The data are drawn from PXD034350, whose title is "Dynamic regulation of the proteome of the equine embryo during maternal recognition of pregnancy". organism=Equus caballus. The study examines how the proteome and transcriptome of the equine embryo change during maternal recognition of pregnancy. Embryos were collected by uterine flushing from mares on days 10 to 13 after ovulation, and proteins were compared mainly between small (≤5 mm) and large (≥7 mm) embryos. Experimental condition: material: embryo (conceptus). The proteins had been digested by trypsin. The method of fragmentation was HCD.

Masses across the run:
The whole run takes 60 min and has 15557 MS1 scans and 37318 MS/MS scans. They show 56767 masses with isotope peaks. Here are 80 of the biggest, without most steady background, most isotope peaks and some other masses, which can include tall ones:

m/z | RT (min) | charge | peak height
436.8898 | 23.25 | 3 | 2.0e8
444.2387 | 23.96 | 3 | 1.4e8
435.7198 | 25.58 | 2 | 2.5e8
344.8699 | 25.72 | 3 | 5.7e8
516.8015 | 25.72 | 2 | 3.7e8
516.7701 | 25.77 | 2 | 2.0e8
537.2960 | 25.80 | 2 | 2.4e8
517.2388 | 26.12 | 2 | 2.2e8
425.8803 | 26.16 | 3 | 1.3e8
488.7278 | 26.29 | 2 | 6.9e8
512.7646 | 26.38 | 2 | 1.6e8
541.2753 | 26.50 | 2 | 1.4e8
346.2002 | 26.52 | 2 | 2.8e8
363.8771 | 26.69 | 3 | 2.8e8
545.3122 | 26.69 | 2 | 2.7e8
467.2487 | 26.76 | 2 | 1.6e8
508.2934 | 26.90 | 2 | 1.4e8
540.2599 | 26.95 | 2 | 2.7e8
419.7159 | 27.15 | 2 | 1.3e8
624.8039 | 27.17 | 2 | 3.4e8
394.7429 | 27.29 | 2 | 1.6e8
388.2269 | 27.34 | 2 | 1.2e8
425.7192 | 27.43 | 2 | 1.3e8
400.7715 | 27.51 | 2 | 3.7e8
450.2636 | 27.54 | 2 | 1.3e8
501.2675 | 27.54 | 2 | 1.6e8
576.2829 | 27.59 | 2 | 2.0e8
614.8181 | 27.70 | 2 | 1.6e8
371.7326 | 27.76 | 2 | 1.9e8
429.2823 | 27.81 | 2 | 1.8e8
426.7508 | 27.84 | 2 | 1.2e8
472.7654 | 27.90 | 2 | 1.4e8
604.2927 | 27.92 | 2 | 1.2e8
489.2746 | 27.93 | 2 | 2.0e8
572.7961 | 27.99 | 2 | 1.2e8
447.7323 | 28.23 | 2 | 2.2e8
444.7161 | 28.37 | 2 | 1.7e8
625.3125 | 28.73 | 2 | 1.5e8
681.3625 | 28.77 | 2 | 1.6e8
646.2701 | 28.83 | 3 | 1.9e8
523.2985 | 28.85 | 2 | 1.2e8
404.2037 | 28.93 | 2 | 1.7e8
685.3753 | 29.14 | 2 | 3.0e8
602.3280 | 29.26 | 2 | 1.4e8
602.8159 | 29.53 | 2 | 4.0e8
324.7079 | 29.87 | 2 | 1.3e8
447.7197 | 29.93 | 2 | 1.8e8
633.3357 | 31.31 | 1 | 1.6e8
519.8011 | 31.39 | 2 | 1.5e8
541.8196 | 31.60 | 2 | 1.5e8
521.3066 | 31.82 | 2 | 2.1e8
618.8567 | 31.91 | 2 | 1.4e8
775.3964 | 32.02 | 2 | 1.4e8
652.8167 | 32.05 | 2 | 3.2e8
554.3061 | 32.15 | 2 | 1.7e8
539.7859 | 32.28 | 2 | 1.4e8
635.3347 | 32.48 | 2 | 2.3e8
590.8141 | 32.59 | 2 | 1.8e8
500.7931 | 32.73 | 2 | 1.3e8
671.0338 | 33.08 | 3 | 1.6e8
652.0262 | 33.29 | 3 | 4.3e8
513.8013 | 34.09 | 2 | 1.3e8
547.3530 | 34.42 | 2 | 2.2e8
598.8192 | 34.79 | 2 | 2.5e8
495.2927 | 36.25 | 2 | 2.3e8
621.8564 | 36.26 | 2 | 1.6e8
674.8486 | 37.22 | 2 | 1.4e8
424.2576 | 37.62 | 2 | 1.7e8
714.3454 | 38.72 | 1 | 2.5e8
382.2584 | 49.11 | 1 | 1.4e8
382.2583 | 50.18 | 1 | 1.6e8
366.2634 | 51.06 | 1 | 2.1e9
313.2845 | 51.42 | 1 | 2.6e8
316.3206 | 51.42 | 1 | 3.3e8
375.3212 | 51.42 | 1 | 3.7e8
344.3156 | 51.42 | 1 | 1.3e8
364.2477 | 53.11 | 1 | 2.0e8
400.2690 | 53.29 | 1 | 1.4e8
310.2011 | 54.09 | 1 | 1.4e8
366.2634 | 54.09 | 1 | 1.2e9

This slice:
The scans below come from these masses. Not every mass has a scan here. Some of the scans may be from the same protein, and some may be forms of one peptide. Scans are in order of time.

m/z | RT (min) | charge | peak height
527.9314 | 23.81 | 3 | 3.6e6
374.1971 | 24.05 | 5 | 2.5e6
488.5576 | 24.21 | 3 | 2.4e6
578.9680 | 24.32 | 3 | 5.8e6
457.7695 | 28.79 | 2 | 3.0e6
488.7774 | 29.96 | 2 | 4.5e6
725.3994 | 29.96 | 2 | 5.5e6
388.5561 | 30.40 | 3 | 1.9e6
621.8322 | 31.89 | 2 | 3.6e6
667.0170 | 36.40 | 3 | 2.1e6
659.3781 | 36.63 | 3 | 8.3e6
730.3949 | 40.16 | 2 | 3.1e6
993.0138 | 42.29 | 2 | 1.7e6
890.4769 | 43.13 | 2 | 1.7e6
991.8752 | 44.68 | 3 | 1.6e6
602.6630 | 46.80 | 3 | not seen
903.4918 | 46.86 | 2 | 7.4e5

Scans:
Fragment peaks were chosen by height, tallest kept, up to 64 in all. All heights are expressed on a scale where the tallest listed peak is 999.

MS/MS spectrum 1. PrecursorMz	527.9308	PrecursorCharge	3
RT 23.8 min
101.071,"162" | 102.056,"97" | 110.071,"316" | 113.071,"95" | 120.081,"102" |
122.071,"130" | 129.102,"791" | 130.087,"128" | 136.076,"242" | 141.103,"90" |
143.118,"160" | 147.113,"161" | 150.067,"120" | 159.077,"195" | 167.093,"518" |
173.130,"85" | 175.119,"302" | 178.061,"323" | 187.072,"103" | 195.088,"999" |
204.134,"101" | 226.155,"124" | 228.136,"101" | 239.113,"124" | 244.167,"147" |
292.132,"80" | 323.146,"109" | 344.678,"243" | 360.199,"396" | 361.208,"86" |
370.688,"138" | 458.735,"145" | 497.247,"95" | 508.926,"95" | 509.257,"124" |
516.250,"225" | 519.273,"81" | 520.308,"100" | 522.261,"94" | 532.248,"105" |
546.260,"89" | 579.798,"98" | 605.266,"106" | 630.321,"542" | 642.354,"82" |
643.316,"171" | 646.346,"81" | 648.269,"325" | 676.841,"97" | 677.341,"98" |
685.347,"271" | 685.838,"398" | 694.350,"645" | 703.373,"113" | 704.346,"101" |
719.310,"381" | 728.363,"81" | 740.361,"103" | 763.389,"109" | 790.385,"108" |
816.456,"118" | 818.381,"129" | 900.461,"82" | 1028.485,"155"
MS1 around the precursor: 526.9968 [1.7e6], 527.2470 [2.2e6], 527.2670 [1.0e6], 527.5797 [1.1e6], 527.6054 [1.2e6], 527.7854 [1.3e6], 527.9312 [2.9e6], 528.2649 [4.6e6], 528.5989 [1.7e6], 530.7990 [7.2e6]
Candidate: GHQTLELDRGDGQR [0.99]
Source protein: Desmocollin 2 (DSC2, F6UVP2)
Ion assignments:
195.088	b2
694.350	y12 2+
630.321	y11 2+
167.093	a2
685.838	y12-NH3 2+
360.199	y3
110.071	imm H
175.119	y1
685.347	y12-H2O 2+
344.678	y6 2+
101.071	imm Q
1028.485	y9-NH3
458.735	y8 2+
509.257	y13 3+ 13C
323.146	b3
532.248	y5
579.798	y10 2+
102.056	imm E
508.926	y13 3+
519.273	b5-H2O

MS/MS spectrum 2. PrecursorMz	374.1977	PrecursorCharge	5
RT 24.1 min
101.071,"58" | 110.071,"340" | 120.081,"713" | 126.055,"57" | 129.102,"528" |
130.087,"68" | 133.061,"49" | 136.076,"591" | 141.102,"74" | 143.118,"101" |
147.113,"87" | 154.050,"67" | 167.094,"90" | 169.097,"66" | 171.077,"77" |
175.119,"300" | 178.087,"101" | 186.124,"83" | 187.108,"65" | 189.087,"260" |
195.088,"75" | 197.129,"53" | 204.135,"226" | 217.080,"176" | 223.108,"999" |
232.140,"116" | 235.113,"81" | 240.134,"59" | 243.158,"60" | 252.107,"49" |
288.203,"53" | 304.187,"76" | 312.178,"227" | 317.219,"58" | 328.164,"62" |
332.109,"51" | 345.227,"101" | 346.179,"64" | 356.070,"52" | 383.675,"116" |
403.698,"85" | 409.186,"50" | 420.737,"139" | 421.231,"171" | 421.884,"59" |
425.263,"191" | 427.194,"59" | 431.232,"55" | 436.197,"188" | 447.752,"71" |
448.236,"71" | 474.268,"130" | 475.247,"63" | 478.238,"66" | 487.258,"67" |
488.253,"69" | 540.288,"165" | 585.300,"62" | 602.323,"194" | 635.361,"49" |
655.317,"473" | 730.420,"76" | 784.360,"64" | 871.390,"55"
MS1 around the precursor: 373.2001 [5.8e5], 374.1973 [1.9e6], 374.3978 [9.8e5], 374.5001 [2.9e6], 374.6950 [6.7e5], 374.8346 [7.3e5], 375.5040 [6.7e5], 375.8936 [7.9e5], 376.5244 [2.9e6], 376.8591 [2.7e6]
Candidate: DKPHVNVGTIGH(+57.02)VDHGK [0.15]; alternatively DKPHVNVGTIGHVDH(+57.02)GK [0.15]; alternatively DKPHVNVGTIGHVD(+57.02)HGK [0.10]; alternatively something unlisted [0.60]
Too few site-determining ions to place the modification firmly.
Source protein: Elongation factor Tu (TUFM, F7E244), if the peptide is right
Ion assignments under the best match:
129.102	y1-H2O
110.071	imm H
204.135	y2
147.113	y1
403.698	y7 2+
186.124	y2-H2O
130.087	y1-NH3
478.238	b4
187.108	y2-NH3
346.179	b6 2+

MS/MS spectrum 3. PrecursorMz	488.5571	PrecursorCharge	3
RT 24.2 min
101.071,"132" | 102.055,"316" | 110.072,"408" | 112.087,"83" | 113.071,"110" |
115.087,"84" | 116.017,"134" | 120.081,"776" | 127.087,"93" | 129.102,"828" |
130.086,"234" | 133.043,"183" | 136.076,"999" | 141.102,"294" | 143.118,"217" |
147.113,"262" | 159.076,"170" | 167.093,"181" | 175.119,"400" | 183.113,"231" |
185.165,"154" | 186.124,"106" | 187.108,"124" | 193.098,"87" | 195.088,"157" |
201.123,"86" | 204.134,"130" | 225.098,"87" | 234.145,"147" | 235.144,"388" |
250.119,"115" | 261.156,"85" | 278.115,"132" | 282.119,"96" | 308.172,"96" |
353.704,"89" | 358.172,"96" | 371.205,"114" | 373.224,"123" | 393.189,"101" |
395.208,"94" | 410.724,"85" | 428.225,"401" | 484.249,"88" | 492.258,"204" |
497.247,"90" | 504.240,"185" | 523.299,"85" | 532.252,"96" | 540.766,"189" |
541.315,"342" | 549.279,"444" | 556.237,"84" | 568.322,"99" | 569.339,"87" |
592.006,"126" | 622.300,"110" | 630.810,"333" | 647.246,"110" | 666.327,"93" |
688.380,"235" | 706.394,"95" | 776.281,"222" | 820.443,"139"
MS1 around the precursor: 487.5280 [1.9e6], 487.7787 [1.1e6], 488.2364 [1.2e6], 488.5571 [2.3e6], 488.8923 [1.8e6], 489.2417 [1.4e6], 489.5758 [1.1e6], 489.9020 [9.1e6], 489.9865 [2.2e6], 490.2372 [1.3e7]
Candidate: KGD(+57.02)EC(+57.02)EFLGHSK [0.40]; alternatively (+57.02)-KGDEC(+57.02)EFLGHSK [0.20]; alternatively K(+57.02)GDEC(+57.02)EFLGHSK [0.10]; alternatively something unlisted [0.30]
Too few site-determining ions to place the modification firmly.
Source protein: Elongation factor Tu (TUFM, F7E244), if the peptide is right
Ion assignments under the best match:
129.102	y1-H2O
120.081	imm F
110.072	imm H
428.225	y4
541.315	y5
102.055	imm E
147.113	y1
688.380	y6
130.086	y1-NH3
776.281	b6
133.043	imm C(cam)
234.145	y2
371.205	y3
647.246	b5
186.124	b2
282.119	int GHS
358.172	b3
308.172	int LGH
523.299	y5-H2O

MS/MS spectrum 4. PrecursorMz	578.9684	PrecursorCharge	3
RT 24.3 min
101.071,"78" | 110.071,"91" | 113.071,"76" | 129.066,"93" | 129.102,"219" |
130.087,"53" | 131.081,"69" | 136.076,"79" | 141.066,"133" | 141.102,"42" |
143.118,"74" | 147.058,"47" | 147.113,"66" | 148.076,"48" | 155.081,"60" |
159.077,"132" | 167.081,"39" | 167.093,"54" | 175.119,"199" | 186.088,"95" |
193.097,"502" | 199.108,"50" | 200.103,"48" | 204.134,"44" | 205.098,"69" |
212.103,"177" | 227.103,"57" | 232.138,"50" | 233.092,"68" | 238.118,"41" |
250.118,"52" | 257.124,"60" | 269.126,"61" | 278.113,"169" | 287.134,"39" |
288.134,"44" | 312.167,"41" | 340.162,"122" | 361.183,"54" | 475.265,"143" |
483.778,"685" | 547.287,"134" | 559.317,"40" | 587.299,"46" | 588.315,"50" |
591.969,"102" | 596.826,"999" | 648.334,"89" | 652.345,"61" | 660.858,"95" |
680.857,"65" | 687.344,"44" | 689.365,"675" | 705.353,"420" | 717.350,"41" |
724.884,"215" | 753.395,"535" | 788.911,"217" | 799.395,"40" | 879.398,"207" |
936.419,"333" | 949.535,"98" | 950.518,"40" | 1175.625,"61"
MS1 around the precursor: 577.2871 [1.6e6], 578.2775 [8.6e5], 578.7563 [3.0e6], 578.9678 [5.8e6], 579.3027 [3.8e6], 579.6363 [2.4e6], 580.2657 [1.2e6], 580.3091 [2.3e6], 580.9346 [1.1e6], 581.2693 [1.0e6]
Candidate: GTAGAGQPEPGPRPTSVR [0.99]
Source protein: Enoyl-CoA hydratase domain-containing protein 3, mitochondrial (ECHDC3, A0A5F5PHP4)
Ion assignments:
596.826	y11 2+
483.778	y9 2+
689.365	y13 2+
753.395	y15 2+
788.911	y16 2+
724.884	y14 2+
175.119	y1
212.103	b3-H2O
475.265	y9-NH3 2+
141.066	b2-H2O
159.077	b2
340.162	b5-H2O
660.858	y12 2+
186.088	int GQ
129.066	int AG
101.071	imm Q
131.081	a2
680.857	y13-NH3 2+
269.126	b4-H2O
652.345	y12-NH3 2+
1175.625	y11-NH3
257.124	int AGQ
155.081	int PG
227.103	int PE
588.315	y11-NH3 2+
199.108	int PT
200.103	int AGA
559.317	y5
287.134	b4

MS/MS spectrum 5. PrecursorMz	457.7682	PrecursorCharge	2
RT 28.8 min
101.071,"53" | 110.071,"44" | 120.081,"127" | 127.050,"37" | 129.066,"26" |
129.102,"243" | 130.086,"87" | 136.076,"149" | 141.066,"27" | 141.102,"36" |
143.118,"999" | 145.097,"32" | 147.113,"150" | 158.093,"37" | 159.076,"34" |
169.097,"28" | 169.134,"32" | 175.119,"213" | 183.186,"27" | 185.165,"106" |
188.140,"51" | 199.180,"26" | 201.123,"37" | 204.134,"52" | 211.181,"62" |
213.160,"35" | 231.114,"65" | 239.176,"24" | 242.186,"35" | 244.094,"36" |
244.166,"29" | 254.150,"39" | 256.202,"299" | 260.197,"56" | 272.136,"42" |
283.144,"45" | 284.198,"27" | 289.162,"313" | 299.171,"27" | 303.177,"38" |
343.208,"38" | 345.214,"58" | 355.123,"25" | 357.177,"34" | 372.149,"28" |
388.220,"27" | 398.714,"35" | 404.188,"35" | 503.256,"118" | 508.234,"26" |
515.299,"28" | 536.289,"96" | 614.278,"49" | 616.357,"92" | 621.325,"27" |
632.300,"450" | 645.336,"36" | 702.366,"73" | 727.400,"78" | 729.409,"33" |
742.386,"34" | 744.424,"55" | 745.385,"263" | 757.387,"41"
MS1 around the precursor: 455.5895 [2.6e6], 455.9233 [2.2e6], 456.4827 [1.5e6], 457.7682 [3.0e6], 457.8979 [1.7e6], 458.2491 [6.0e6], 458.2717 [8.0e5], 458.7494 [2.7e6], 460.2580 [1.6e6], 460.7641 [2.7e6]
Candidate: (+57.02)-LQNEILK [0.65]; alternatively something unlisted [0.35]
Source protein: Cytoskeleton associated protein 4 (CKAP4, F6VUR4), if the peptide is right
Ion assignments:
143.118	a1
129.102	y1-H2O
147.113	y1
130.086	y1-NH3
727.400	y6-NH3
260.197	y2
744.424	y6
101.071	imm Q
242.186	y2-H2O
357.177	int NEI
372.149	int QNE
299.171	b2

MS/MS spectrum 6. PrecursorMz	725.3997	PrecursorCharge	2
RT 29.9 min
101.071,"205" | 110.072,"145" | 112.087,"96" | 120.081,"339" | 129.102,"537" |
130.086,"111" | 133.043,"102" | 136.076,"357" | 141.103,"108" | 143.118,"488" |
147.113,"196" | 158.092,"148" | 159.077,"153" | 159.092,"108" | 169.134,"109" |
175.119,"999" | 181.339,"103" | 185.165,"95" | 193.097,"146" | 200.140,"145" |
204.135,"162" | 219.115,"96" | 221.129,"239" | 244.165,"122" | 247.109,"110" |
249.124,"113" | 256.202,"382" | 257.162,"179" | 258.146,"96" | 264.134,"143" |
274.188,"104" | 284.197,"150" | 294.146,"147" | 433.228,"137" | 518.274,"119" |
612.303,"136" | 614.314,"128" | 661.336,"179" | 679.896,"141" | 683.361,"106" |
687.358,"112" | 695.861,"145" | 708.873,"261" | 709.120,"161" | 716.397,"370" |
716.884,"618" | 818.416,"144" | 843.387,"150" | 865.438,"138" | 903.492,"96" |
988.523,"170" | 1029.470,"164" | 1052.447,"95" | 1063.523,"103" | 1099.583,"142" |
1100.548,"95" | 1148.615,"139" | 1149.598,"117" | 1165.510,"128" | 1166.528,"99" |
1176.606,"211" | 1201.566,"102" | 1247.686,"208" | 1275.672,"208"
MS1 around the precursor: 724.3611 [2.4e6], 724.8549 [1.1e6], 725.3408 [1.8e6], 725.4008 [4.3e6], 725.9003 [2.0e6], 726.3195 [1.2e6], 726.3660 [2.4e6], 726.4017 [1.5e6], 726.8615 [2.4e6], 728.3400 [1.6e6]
Candidate: unassigned

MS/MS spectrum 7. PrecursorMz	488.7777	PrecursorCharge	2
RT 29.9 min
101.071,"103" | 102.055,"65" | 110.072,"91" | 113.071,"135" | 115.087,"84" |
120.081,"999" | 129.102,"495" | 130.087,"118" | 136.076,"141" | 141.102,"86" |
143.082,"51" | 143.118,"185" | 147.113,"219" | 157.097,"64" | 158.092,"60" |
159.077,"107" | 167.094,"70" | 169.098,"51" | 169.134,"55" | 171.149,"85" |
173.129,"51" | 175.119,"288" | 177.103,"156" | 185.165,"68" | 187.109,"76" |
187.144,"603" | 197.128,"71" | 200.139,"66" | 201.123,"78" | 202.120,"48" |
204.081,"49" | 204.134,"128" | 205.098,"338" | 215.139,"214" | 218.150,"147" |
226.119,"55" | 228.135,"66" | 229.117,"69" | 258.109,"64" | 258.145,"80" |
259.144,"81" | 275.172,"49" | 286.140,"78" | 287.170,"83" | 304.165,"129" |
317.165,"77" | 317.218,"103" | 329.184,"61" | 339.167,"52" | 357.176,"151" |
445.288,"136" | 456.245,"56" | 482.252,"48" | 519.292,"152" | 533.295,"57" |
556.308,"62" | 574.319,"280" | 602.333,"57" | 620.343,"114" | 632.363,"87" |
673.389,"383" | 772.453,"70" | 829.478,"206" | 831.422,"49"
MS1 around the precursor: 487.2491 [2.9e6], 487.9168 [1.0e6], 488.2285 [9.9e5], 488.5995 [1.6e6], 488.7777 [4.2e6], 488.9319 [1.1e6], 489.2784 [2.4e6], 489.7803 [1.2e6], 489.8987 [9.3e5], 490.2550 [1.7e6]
Candidate: FGVVEGAVAK [0.99]
Source protein: Prostaglandin E synthase 2 (PTGES2, F6YH64)
Ion assignments:
120.081	imm F
129.102	y1-H2O
673.389	y7
205.098	b2
574.319	y6
147.113	y1
829.478	y9
177.103	a2
357.176	int VEGA
218.150	y2
304.165	b3
130.087	y1-NH3
317.218	y3
286.140	int VEG
201.123	y2-NH3
772.453	y8
200.139	y2-H2O
228.135	int GAV
102.055	imm E
258.109	int EGA
556.308	y6-H2O

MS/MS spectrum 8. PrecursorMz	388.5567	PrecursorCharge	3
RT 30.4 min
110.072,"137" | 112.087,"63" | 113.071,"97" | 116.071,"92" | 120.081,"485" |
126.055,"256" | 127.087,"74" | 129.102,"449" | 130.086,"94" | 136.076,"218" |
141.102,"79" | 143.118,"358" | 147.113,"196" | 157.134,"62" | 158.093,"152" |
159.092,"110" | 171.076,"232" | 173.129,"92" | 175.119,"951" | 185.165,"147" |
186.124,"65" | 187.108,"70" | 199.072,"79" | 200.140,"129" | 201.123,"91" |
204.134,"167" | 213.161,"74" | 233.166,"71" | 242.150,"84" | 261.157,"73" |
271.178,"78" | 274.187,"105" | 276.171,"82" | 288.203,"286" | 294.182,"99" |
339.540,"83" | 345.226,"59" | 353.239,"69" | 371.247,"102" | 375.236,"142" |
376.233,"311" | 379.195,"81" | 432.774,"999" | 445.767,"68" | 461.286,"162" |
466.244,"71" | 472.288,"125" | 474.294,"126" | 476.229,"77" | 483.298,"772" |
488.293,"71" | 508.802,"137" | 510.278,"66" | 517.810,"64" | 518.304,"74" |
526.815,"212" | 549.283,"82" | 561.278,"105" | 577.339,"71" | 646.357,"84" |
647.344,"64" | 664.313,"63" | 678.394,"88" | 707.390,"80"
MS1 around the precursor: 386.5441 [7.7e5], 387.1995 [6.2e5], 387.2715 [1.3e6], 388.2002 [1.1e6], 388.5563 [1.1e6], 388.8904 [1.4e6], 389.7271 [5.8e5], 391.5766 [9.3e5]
Candidate: FKK(+57.02)GDSVGLR [0.30]; alternatively (+57.02)-FKKGDSVGLR [0.20]; alternatively FKKGD(+57.02)SVGLR [0.15]; alternatively FK(+57.02)KGDSVGLR [0.05]; alternatively something unlisted [0.30]
Too few site-determining ions to place the modification firmly.
Source protein: Tight junction protein 2 (TJP2, A0A3Q2HXA2), if the peptide is right
Ion assignments under the best match:
175.119	y1
120.081	imm F
288.203	y2
461.286	b3
158.093	y1-NH3
508.802	y9 2+
646.357	y6
276.171	b2
271.178	y2-NH3
518.304	b4
112.087	imm R-NH3
345.226	y3

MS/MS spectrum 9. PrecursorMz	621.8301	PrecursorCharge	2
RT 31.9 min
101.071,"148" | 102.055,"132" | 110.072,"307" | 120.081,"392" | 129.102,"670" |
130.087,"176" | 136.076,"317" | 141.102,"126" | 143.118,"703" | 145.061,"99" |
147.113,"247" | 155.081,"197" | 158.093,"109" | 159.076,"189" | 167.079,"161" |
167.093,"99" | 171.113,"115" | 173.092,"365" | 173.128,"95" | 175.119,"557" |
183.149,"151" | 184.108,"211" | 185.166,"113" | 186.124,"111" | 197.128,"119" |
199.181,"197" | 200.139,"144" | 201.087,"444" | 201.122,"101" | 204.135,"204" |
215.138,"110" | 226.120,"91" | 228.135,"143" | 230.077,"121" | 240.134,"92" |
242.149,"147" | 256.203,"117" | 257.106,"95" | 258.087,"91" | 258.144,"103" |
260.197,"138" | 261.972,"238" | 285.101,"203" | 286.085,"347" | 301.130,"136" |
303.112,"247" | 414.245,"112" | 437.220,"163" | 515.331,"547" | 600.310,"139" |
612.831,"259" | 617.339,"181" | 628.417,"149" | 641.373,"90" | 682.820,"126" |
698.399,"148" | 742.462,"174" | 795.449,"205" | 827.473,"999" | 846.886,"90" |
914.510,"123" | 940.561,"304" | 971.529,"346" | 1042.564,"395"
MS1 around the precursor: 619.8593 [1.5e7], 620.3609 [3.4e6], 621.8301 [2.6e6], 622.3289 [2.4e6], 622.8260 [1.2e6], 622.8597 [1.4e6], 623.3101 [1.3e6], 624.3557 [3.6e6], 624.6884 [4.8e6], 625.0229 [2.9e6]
Candidate: AEAGD(+57.02)NLGALVR [0.90]
Source protein: Elongation factor Tu (TUFM, F7E244)
Ion assignments:
175.119	y1
515.331	y5
201.087	b2
1042.564	y10
173.092	a2
971.529	y9
742.462	y7
628.417	y6
242.149	int LGA
102.055	imm E
914.510	y8
158.093	y1-NH3

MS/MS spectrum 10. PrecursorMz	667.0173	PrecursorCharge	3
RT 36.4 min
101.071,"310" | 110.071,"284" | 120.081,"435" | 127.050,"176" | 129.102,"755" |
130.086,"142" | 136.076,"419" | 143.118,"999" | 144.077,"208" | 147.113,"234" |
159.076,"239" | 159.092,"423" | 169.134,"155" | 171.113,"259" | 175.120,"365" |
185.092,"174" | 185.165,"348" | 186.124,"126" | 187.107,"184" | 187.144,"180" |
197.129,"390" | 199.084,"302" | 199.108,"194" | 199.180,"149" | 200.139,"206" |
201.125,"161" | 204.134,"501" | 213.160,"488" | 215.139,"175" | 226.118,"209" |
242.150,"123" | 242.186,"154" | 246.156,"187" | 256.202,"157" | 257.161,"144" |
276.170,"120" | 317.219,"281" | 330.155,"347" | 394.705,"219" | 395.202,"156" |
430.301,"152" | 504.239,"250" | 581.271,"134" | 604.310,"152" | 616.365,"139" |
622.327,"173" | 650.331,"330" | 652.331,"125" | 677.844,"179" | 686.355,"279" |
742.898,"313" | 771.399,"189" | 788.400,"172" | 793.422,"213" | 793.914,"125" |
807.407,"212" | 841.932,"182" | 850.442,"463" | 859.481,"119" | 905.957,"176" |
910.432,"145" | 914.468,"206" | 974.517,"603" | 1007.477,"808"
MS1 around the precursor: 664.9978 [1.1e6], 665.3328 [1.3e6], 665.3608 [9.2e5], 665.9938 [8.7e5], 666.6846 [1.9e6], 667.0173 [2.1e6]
Candidate: GLQNTLQQVLDQREEAR picked at isotope +1 [0.99]
Source protein: DNA fragmentation factor subunit alpha (DFFA, F6QF18)
Ion assignments:
143.118	a2
850.442	y14 2+
175.120	y1
742.898	y12 2+
101.071	imm Q
686.355	y11 2+
171.113	b2
504.239	y4
394.705	y6 2+
793.422	y13 2+
914.468	y15 2+
246.156	y2
841.932	y14-NH3 2+
677.844	y11-NH3 2+
905.957	y15-NH3 2+
622.327	y10 2+
788.400	y6
395.202	b4-H2O

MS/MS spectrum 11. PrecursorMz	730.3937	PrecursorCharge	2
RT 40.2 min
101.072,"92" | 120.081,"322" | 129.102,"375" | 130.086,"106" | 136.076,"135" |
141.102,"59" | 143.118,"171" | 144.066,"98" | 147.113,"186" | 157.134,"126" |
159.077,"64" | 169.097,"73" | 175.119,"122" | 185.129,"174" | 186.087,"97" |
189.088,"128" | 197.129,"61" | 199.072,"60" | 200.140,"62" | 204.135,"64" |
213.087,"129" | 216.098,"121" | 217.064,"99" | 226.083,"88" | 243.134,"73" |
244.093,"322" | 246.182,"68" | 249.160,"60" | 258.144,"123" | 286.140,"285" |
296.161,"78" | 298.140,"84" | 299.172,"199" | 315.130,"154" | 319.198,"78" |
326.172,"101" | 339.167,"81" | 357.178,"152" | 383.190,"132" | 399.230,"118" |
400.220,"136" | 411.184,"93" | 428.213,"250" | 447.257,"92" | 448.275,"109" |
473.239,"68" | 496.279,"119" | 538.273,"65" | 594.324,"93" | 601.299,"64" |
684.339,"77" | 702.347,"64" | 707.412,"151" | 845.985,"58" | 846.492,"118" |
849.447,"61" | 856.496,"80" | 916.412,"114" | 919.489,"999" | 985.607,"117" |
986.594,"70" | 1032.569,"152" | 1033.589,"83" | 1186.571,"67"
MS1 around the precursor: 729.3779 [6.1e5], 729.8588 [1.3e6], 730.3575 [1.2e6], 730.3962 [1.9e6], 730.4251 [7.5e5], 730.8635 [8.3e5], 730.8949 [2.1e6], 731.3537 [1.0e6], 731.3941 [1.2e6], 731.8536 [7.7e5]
Candidate: LANELPDLFQTAK [0.99]
Source protein: Tight junction protein 2 (TJP2, A0A3Q2HXA2)
Ion assignments:
919.489	y8
129.102	y1-H2O
120.081	imm F
428.213	b4
299.172	b3
147.113	y1
185.129	b2
315.130	int ANE
357.178	int NEL
1032.569	y9
707.412	y6
400.220	a4
157.134	a2
130.086	y1-NH3
326.172	int LPD
594.324	y5
411.184	b4-NH3
101.072	imm Q
447.257	y4
339.167	int NEL-H2O
319.198	y3
473.239	int PDLF
601.299	int PDLFQ
702.347	int PDLFQT
200.140	y2-H2O

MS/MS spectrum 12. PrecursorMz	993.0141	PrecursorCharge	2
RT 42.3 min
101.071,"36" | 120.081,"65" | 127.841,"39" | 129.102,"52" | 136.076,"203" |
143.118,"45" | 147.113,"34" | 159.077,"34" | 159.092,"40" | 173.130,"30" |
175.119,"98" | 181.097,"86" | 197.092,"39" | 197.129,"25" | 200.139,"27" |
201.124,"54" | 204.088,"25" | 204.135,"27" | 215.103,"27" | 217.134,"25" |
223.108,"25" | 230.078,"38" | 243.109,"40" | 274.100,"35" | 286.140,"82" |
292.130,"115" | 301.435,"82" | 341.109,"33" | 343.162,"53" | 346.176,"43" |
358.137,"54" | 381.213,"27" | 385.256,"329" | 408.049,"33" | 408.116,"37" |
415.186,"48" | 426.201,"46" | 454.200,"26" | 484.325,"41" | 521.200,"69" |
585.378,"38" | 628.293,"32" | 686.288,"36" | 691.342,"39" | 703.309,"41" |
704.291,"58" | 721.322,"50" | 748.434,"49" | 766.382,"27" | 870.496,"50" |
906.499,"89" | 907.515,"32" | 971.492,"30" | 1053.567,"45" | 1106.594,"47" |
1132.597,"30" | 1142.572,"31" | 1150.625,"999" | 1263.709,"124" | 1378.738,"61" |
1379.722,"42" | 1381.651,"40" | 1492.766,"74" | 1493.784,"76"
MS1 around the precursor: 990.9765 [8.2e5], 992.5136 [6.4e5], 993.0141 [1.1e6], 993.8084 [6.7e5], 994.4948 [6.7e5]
Candidate: LSYQNDLPFGTYTVPIR picked at isotope +1 [0.99]
Source protein: Desmocollin 2 (DSC2, F6UVP2)
Ion assignments:
1150.625	y10
385.256	y3
136.076	imm Y
1263.709	y11
292.130	int YQ
175.119	y1
906.499	y8
1492.766	y13
521.200	int YQND
120.081	imm F
1378.738	y12
704.291	b6-NH3
358.137	int QND
201.124	b2
343.162	int NDL
721.322	b6
748.434	y6
1053.567	y9
346.176	b3-H2O
703.309	b6-H2O
484.325	y4
243.109	int QN
1381.651	b12-H2O
585.378	y5
230.078	int ND
101.071	imm Q
159.077	int GT
173.130	a2
197.129	int VP

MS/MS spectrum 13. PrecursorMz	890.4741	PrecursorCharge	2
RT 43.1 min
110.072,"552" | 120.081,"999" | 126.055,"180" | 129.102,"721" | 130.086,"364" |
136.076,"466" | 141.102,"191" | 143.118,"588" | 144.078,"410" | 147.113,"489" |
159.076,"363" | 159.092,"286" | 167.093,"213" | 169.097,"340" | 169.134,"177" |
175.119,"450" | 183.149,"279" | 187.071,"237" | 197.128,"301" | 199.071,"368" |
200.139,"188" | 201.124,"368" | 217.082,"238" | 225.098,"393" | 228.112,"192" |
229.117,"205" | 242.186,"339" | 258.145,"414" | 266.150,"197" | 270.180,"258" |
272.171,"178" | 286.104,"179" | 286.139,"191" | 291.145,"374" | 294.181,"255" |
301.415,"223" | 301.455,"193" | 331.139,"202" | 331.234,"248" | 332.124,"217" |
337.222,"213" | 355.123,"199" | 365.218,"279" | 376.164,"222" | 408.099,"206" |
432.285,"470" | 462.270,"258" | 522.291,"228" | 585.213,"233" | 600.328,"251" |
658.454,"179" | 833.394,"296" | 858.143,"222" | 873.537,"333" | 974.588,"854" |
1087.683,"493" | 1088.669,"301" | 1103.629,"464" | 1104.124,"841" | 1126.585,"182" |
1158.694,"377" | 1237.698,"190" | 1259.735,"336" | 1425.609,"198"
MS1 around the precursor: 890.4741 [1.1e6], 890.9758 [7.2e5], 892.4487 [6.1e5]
Candidate: ESSSETALTSQLLTALK picked at isotope +1 [0.99]
Source protein: DNA fragmentation factor subunit alpha (DFFA, F6QF18)
Ion assignments:
974.588	y9
129.102	y1-H2O
1087.683	y10
147.113	y1
432.285	y4
1158.694	y11
199.071	b2-H2O
130.086	y1-NH3
242.186	y2-H2O
1259.735	y12
873.537	y8
331.234	y3
217.082	b2
658.454	y6
286.104	b3-H2O

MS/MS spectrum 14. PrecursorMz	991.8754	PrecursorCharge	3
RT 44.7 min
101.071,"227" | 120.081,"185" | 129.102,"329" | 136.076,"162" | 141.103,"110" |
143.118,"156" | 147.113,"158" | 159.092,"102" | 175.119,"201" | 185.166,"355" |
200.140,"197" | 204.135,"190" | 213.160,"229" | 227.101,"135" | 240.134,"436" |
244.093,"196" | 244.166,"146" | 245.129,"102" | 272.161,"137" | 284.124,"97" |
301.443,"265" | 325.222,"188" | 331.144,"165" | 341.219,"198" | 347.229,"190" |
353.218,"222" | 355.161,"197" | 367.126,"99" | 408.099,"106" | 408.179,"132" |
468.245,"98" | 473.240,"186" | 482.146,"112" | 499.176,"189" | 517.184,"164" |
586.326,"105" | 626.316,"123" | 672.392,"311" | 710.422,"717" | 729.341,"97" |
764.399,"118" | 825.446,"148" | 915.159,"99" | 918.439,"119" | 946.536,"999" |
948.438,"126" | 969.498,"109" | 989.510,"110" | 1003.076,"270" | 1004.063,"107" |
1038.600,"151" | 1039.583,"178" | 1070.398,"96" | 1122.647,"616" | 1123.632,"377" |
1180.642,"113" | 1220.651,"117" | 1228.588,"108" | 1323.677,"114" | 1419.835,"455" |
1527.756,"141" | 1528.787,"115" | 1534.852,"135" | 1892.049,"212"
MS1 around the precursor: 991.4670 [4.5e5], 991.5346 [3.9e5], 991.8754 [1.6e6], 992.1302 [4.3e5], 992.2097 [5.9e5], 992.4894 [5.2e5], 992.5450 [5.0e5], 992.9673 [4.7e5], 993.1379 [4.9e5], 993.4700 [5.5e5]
Candidate: LVQDGTDPAALPFLDPNARPLVPEVSIK picked at isotope +1 [0.90]
Source protein: Multifunctional protein CAD (CAD, A0A3Q2HXE5)
Ion assignments:
946.536	y17 2+
710.422	y13 2+
1122.647	y21 2+
1419.835	y13
240.134	int PAA
185.166	a2
129.102	y1-H2O
672.392	y6
1003.076	y18 2+
213.160	b2
101.071	imm Q
353.218	int PAAL
1892.049	y17
341.219	b3
355.161	int DPAA
244.093	int QD
347.229	y3
473.240	int PFLD
120.081	imm F
147.113	y1
1038.600	y19 2+
227.101	int PE
1534.852	y14
245.129	int PF
284.124	int DPA
729.341	b7

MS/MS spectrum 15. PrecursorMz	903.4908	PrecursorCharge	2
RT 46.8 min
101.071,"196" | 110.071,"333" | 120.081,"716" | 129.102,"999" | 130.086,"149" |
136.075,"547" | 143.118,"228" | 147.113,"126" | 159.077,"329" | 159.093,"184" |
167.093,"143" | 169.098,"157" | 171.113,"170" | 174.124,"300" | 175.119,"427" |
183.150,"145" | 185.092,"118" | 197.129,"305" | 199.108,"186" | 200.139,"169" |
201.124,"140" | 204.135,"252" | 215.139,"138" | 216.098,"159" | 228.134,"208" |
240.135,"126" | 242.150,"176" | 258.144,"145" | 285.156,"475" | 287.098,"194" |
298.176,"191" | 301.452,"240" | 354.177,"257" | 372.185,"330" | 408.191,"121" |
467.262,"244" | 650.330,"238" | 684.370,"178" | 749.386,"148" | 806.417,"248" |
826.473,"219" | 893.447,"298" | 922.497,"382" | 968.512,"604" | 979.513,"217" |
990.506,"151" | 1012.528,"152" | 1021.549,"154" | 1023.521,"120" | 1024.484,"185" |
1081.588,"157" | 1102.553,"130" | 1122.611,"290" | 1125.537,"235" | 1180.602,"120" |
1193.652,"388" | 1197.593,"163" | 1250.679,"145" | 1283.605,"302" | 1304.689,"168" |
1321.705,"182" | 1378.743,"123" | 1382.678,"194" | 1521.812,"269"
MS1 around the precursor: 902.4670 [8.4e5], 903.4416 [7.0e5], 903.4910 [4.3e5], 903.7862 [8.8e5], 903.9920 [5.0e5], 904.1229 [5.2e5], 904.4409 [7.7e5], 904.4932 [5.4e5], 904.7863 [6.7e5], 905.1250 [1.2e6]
Candidate: (+57.02)-VQSLQATVGTFESILR [0.70]; alternatively something unlisted [0.30]
Source protein: Cytoskeleton associated protein 4 (CKAP4, F6VUR4), if the peptide is right
Ion assignments:
129.102	a1
120.081	imm F
285.156	b2
175.119	y1
1193.652	y11
922.497	y8
372.185	b3
1122.611	y10
1521.812	y14
354.177	b3-H2O
467.262	b4-H2O
101.071	imm Q
1321.705	y12
684.370	b6
1304.689	y12-NH3
1021.549	y9
258.144	int TVG
240.135	int TVG-H2O

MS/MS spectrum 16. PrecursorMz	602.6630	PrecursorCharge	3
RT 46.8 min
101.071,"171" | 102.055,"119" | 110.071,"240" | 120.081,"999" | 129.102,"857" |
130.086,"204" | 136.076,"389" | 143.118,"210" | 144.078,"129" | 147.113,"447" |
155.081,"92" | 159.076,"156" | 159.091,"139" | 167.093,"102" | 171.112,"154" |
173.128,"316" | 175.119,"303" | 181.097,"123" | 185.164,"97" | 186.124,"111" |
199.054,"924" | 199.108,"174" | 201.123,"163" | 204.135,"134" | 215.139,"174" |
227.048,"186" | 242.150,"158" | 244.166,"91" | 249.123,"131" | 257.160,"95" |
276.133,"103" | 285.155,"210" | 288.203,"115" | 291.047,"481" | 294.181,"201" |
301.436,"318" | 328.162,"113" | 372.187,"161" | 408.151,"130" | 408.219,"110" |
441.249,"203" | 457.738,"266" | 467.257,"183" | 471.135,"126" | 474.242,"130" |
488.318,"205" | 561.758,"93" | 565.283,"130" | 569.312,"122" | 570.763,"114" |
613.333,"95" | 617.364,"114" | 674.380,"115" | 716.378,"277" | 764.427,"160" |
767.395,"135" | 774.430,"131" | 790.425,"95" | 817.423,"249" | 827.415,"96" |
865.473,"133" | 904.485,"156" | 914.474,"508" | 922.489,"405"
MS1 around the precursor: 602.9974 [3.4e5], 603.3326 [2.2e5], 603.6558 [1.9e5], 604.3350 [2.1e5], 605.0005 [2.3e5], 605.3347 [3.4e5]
Candidate: (+57.02)-VQSLQATVGTFESILR [0.70]; alternatively something unlisted [0.30]
Source protein: Cytoskeleton associated protein 4 (CKAP4, F6VUR4), if the peptide is right
Ion assignments:
120.081	imm F
129.102	a1
922.489	y8
175.119	y1
285.155	b2
488.318	y4
467.257	b4-H2O
101.071	imm Q
372.187	b3
764.427	y6
904.485	y8-H2O
767.395	b7-H2O
865.473	y7
102.055	imm E
288.203	y2
617.364	y5
257.160	a2
613.333	b5

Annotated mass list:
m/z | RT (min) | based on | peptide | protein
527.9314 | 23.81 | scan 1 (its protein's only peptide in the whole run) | GHQTLELDRGDGQR | DSC2 (rests on one peptide)
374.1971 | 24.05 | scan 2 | DKPHVNVGTIGH(+57.02)VDHGK (only a guess) | TUFM, if the peptide is right
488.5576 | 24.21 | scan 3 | KGD(+57.02)EC(+57.02)EFLGHSK (only a guess) | TUFM, if the peptide is right
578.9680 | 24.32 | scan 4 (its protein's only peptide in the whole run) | GTAGAGQPEPGPRPTSVR | ECHDC3 (rests on one peptide)
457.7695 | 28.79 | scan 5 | (+57.02)-LQNEILK (uncertain) | CKAP4, if the peptide is right
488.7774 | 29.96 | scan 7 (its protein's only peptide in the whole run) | FGVVEGAVAK | PTGES2 (rests on one peptide)
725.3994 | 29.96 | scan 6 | unknown | -
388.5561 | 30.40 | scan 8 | FKK(+57.02)GDSVGLR (only a guess) | TJP2, if the peptide is right
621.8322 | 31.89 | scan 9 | AEAGD(+57.02)NLGALVR | TUFM
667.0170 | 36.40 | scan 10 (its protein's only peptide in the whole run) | GLQNTLQQVLDQREEAR picked at isotope +1 | DFFA (rests on one peptide)
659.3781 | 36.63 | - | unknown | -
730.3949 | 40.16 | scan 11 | LANELPDLFQTAK | TJP2
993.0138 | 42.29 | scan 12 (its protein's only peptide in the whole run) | LSYQNDLPFGTYTVPIR picked at isotope +1 | DSC2 (rests on one peptide)
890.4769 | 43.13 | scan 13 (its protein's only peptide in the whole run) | ESSSETALTSQLLTALK picked at isotope +1 | DFFA (rests on one peptide)
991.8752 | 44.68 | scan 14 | LVQDGTDPAALPFLDPNARPLVPEVSIK picked at isotope +1 | CAD
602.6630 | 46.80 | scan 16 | (+57.02)-VQSLQATVGTFESILR (uncertain) | CKAP4, if the peptide is right
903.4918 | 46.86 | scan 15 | (+57.02)-VQSLQATVGTFESILR (uncertain) | CKAP4, if the peptide is right

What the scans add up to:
- Scans 1 and 12: 2 peptides of Desmocollin 2 (DSC2, F6UVP2). These scans cover residues 633-649 and 787-800 of its 897 residues.
- Scans 10 and 13: 2 peptides of DNA fragmentation factor subunit alpha (DFFA, F6QF18). These scans cover residues 215-231 and 275-291 of its 379 residues.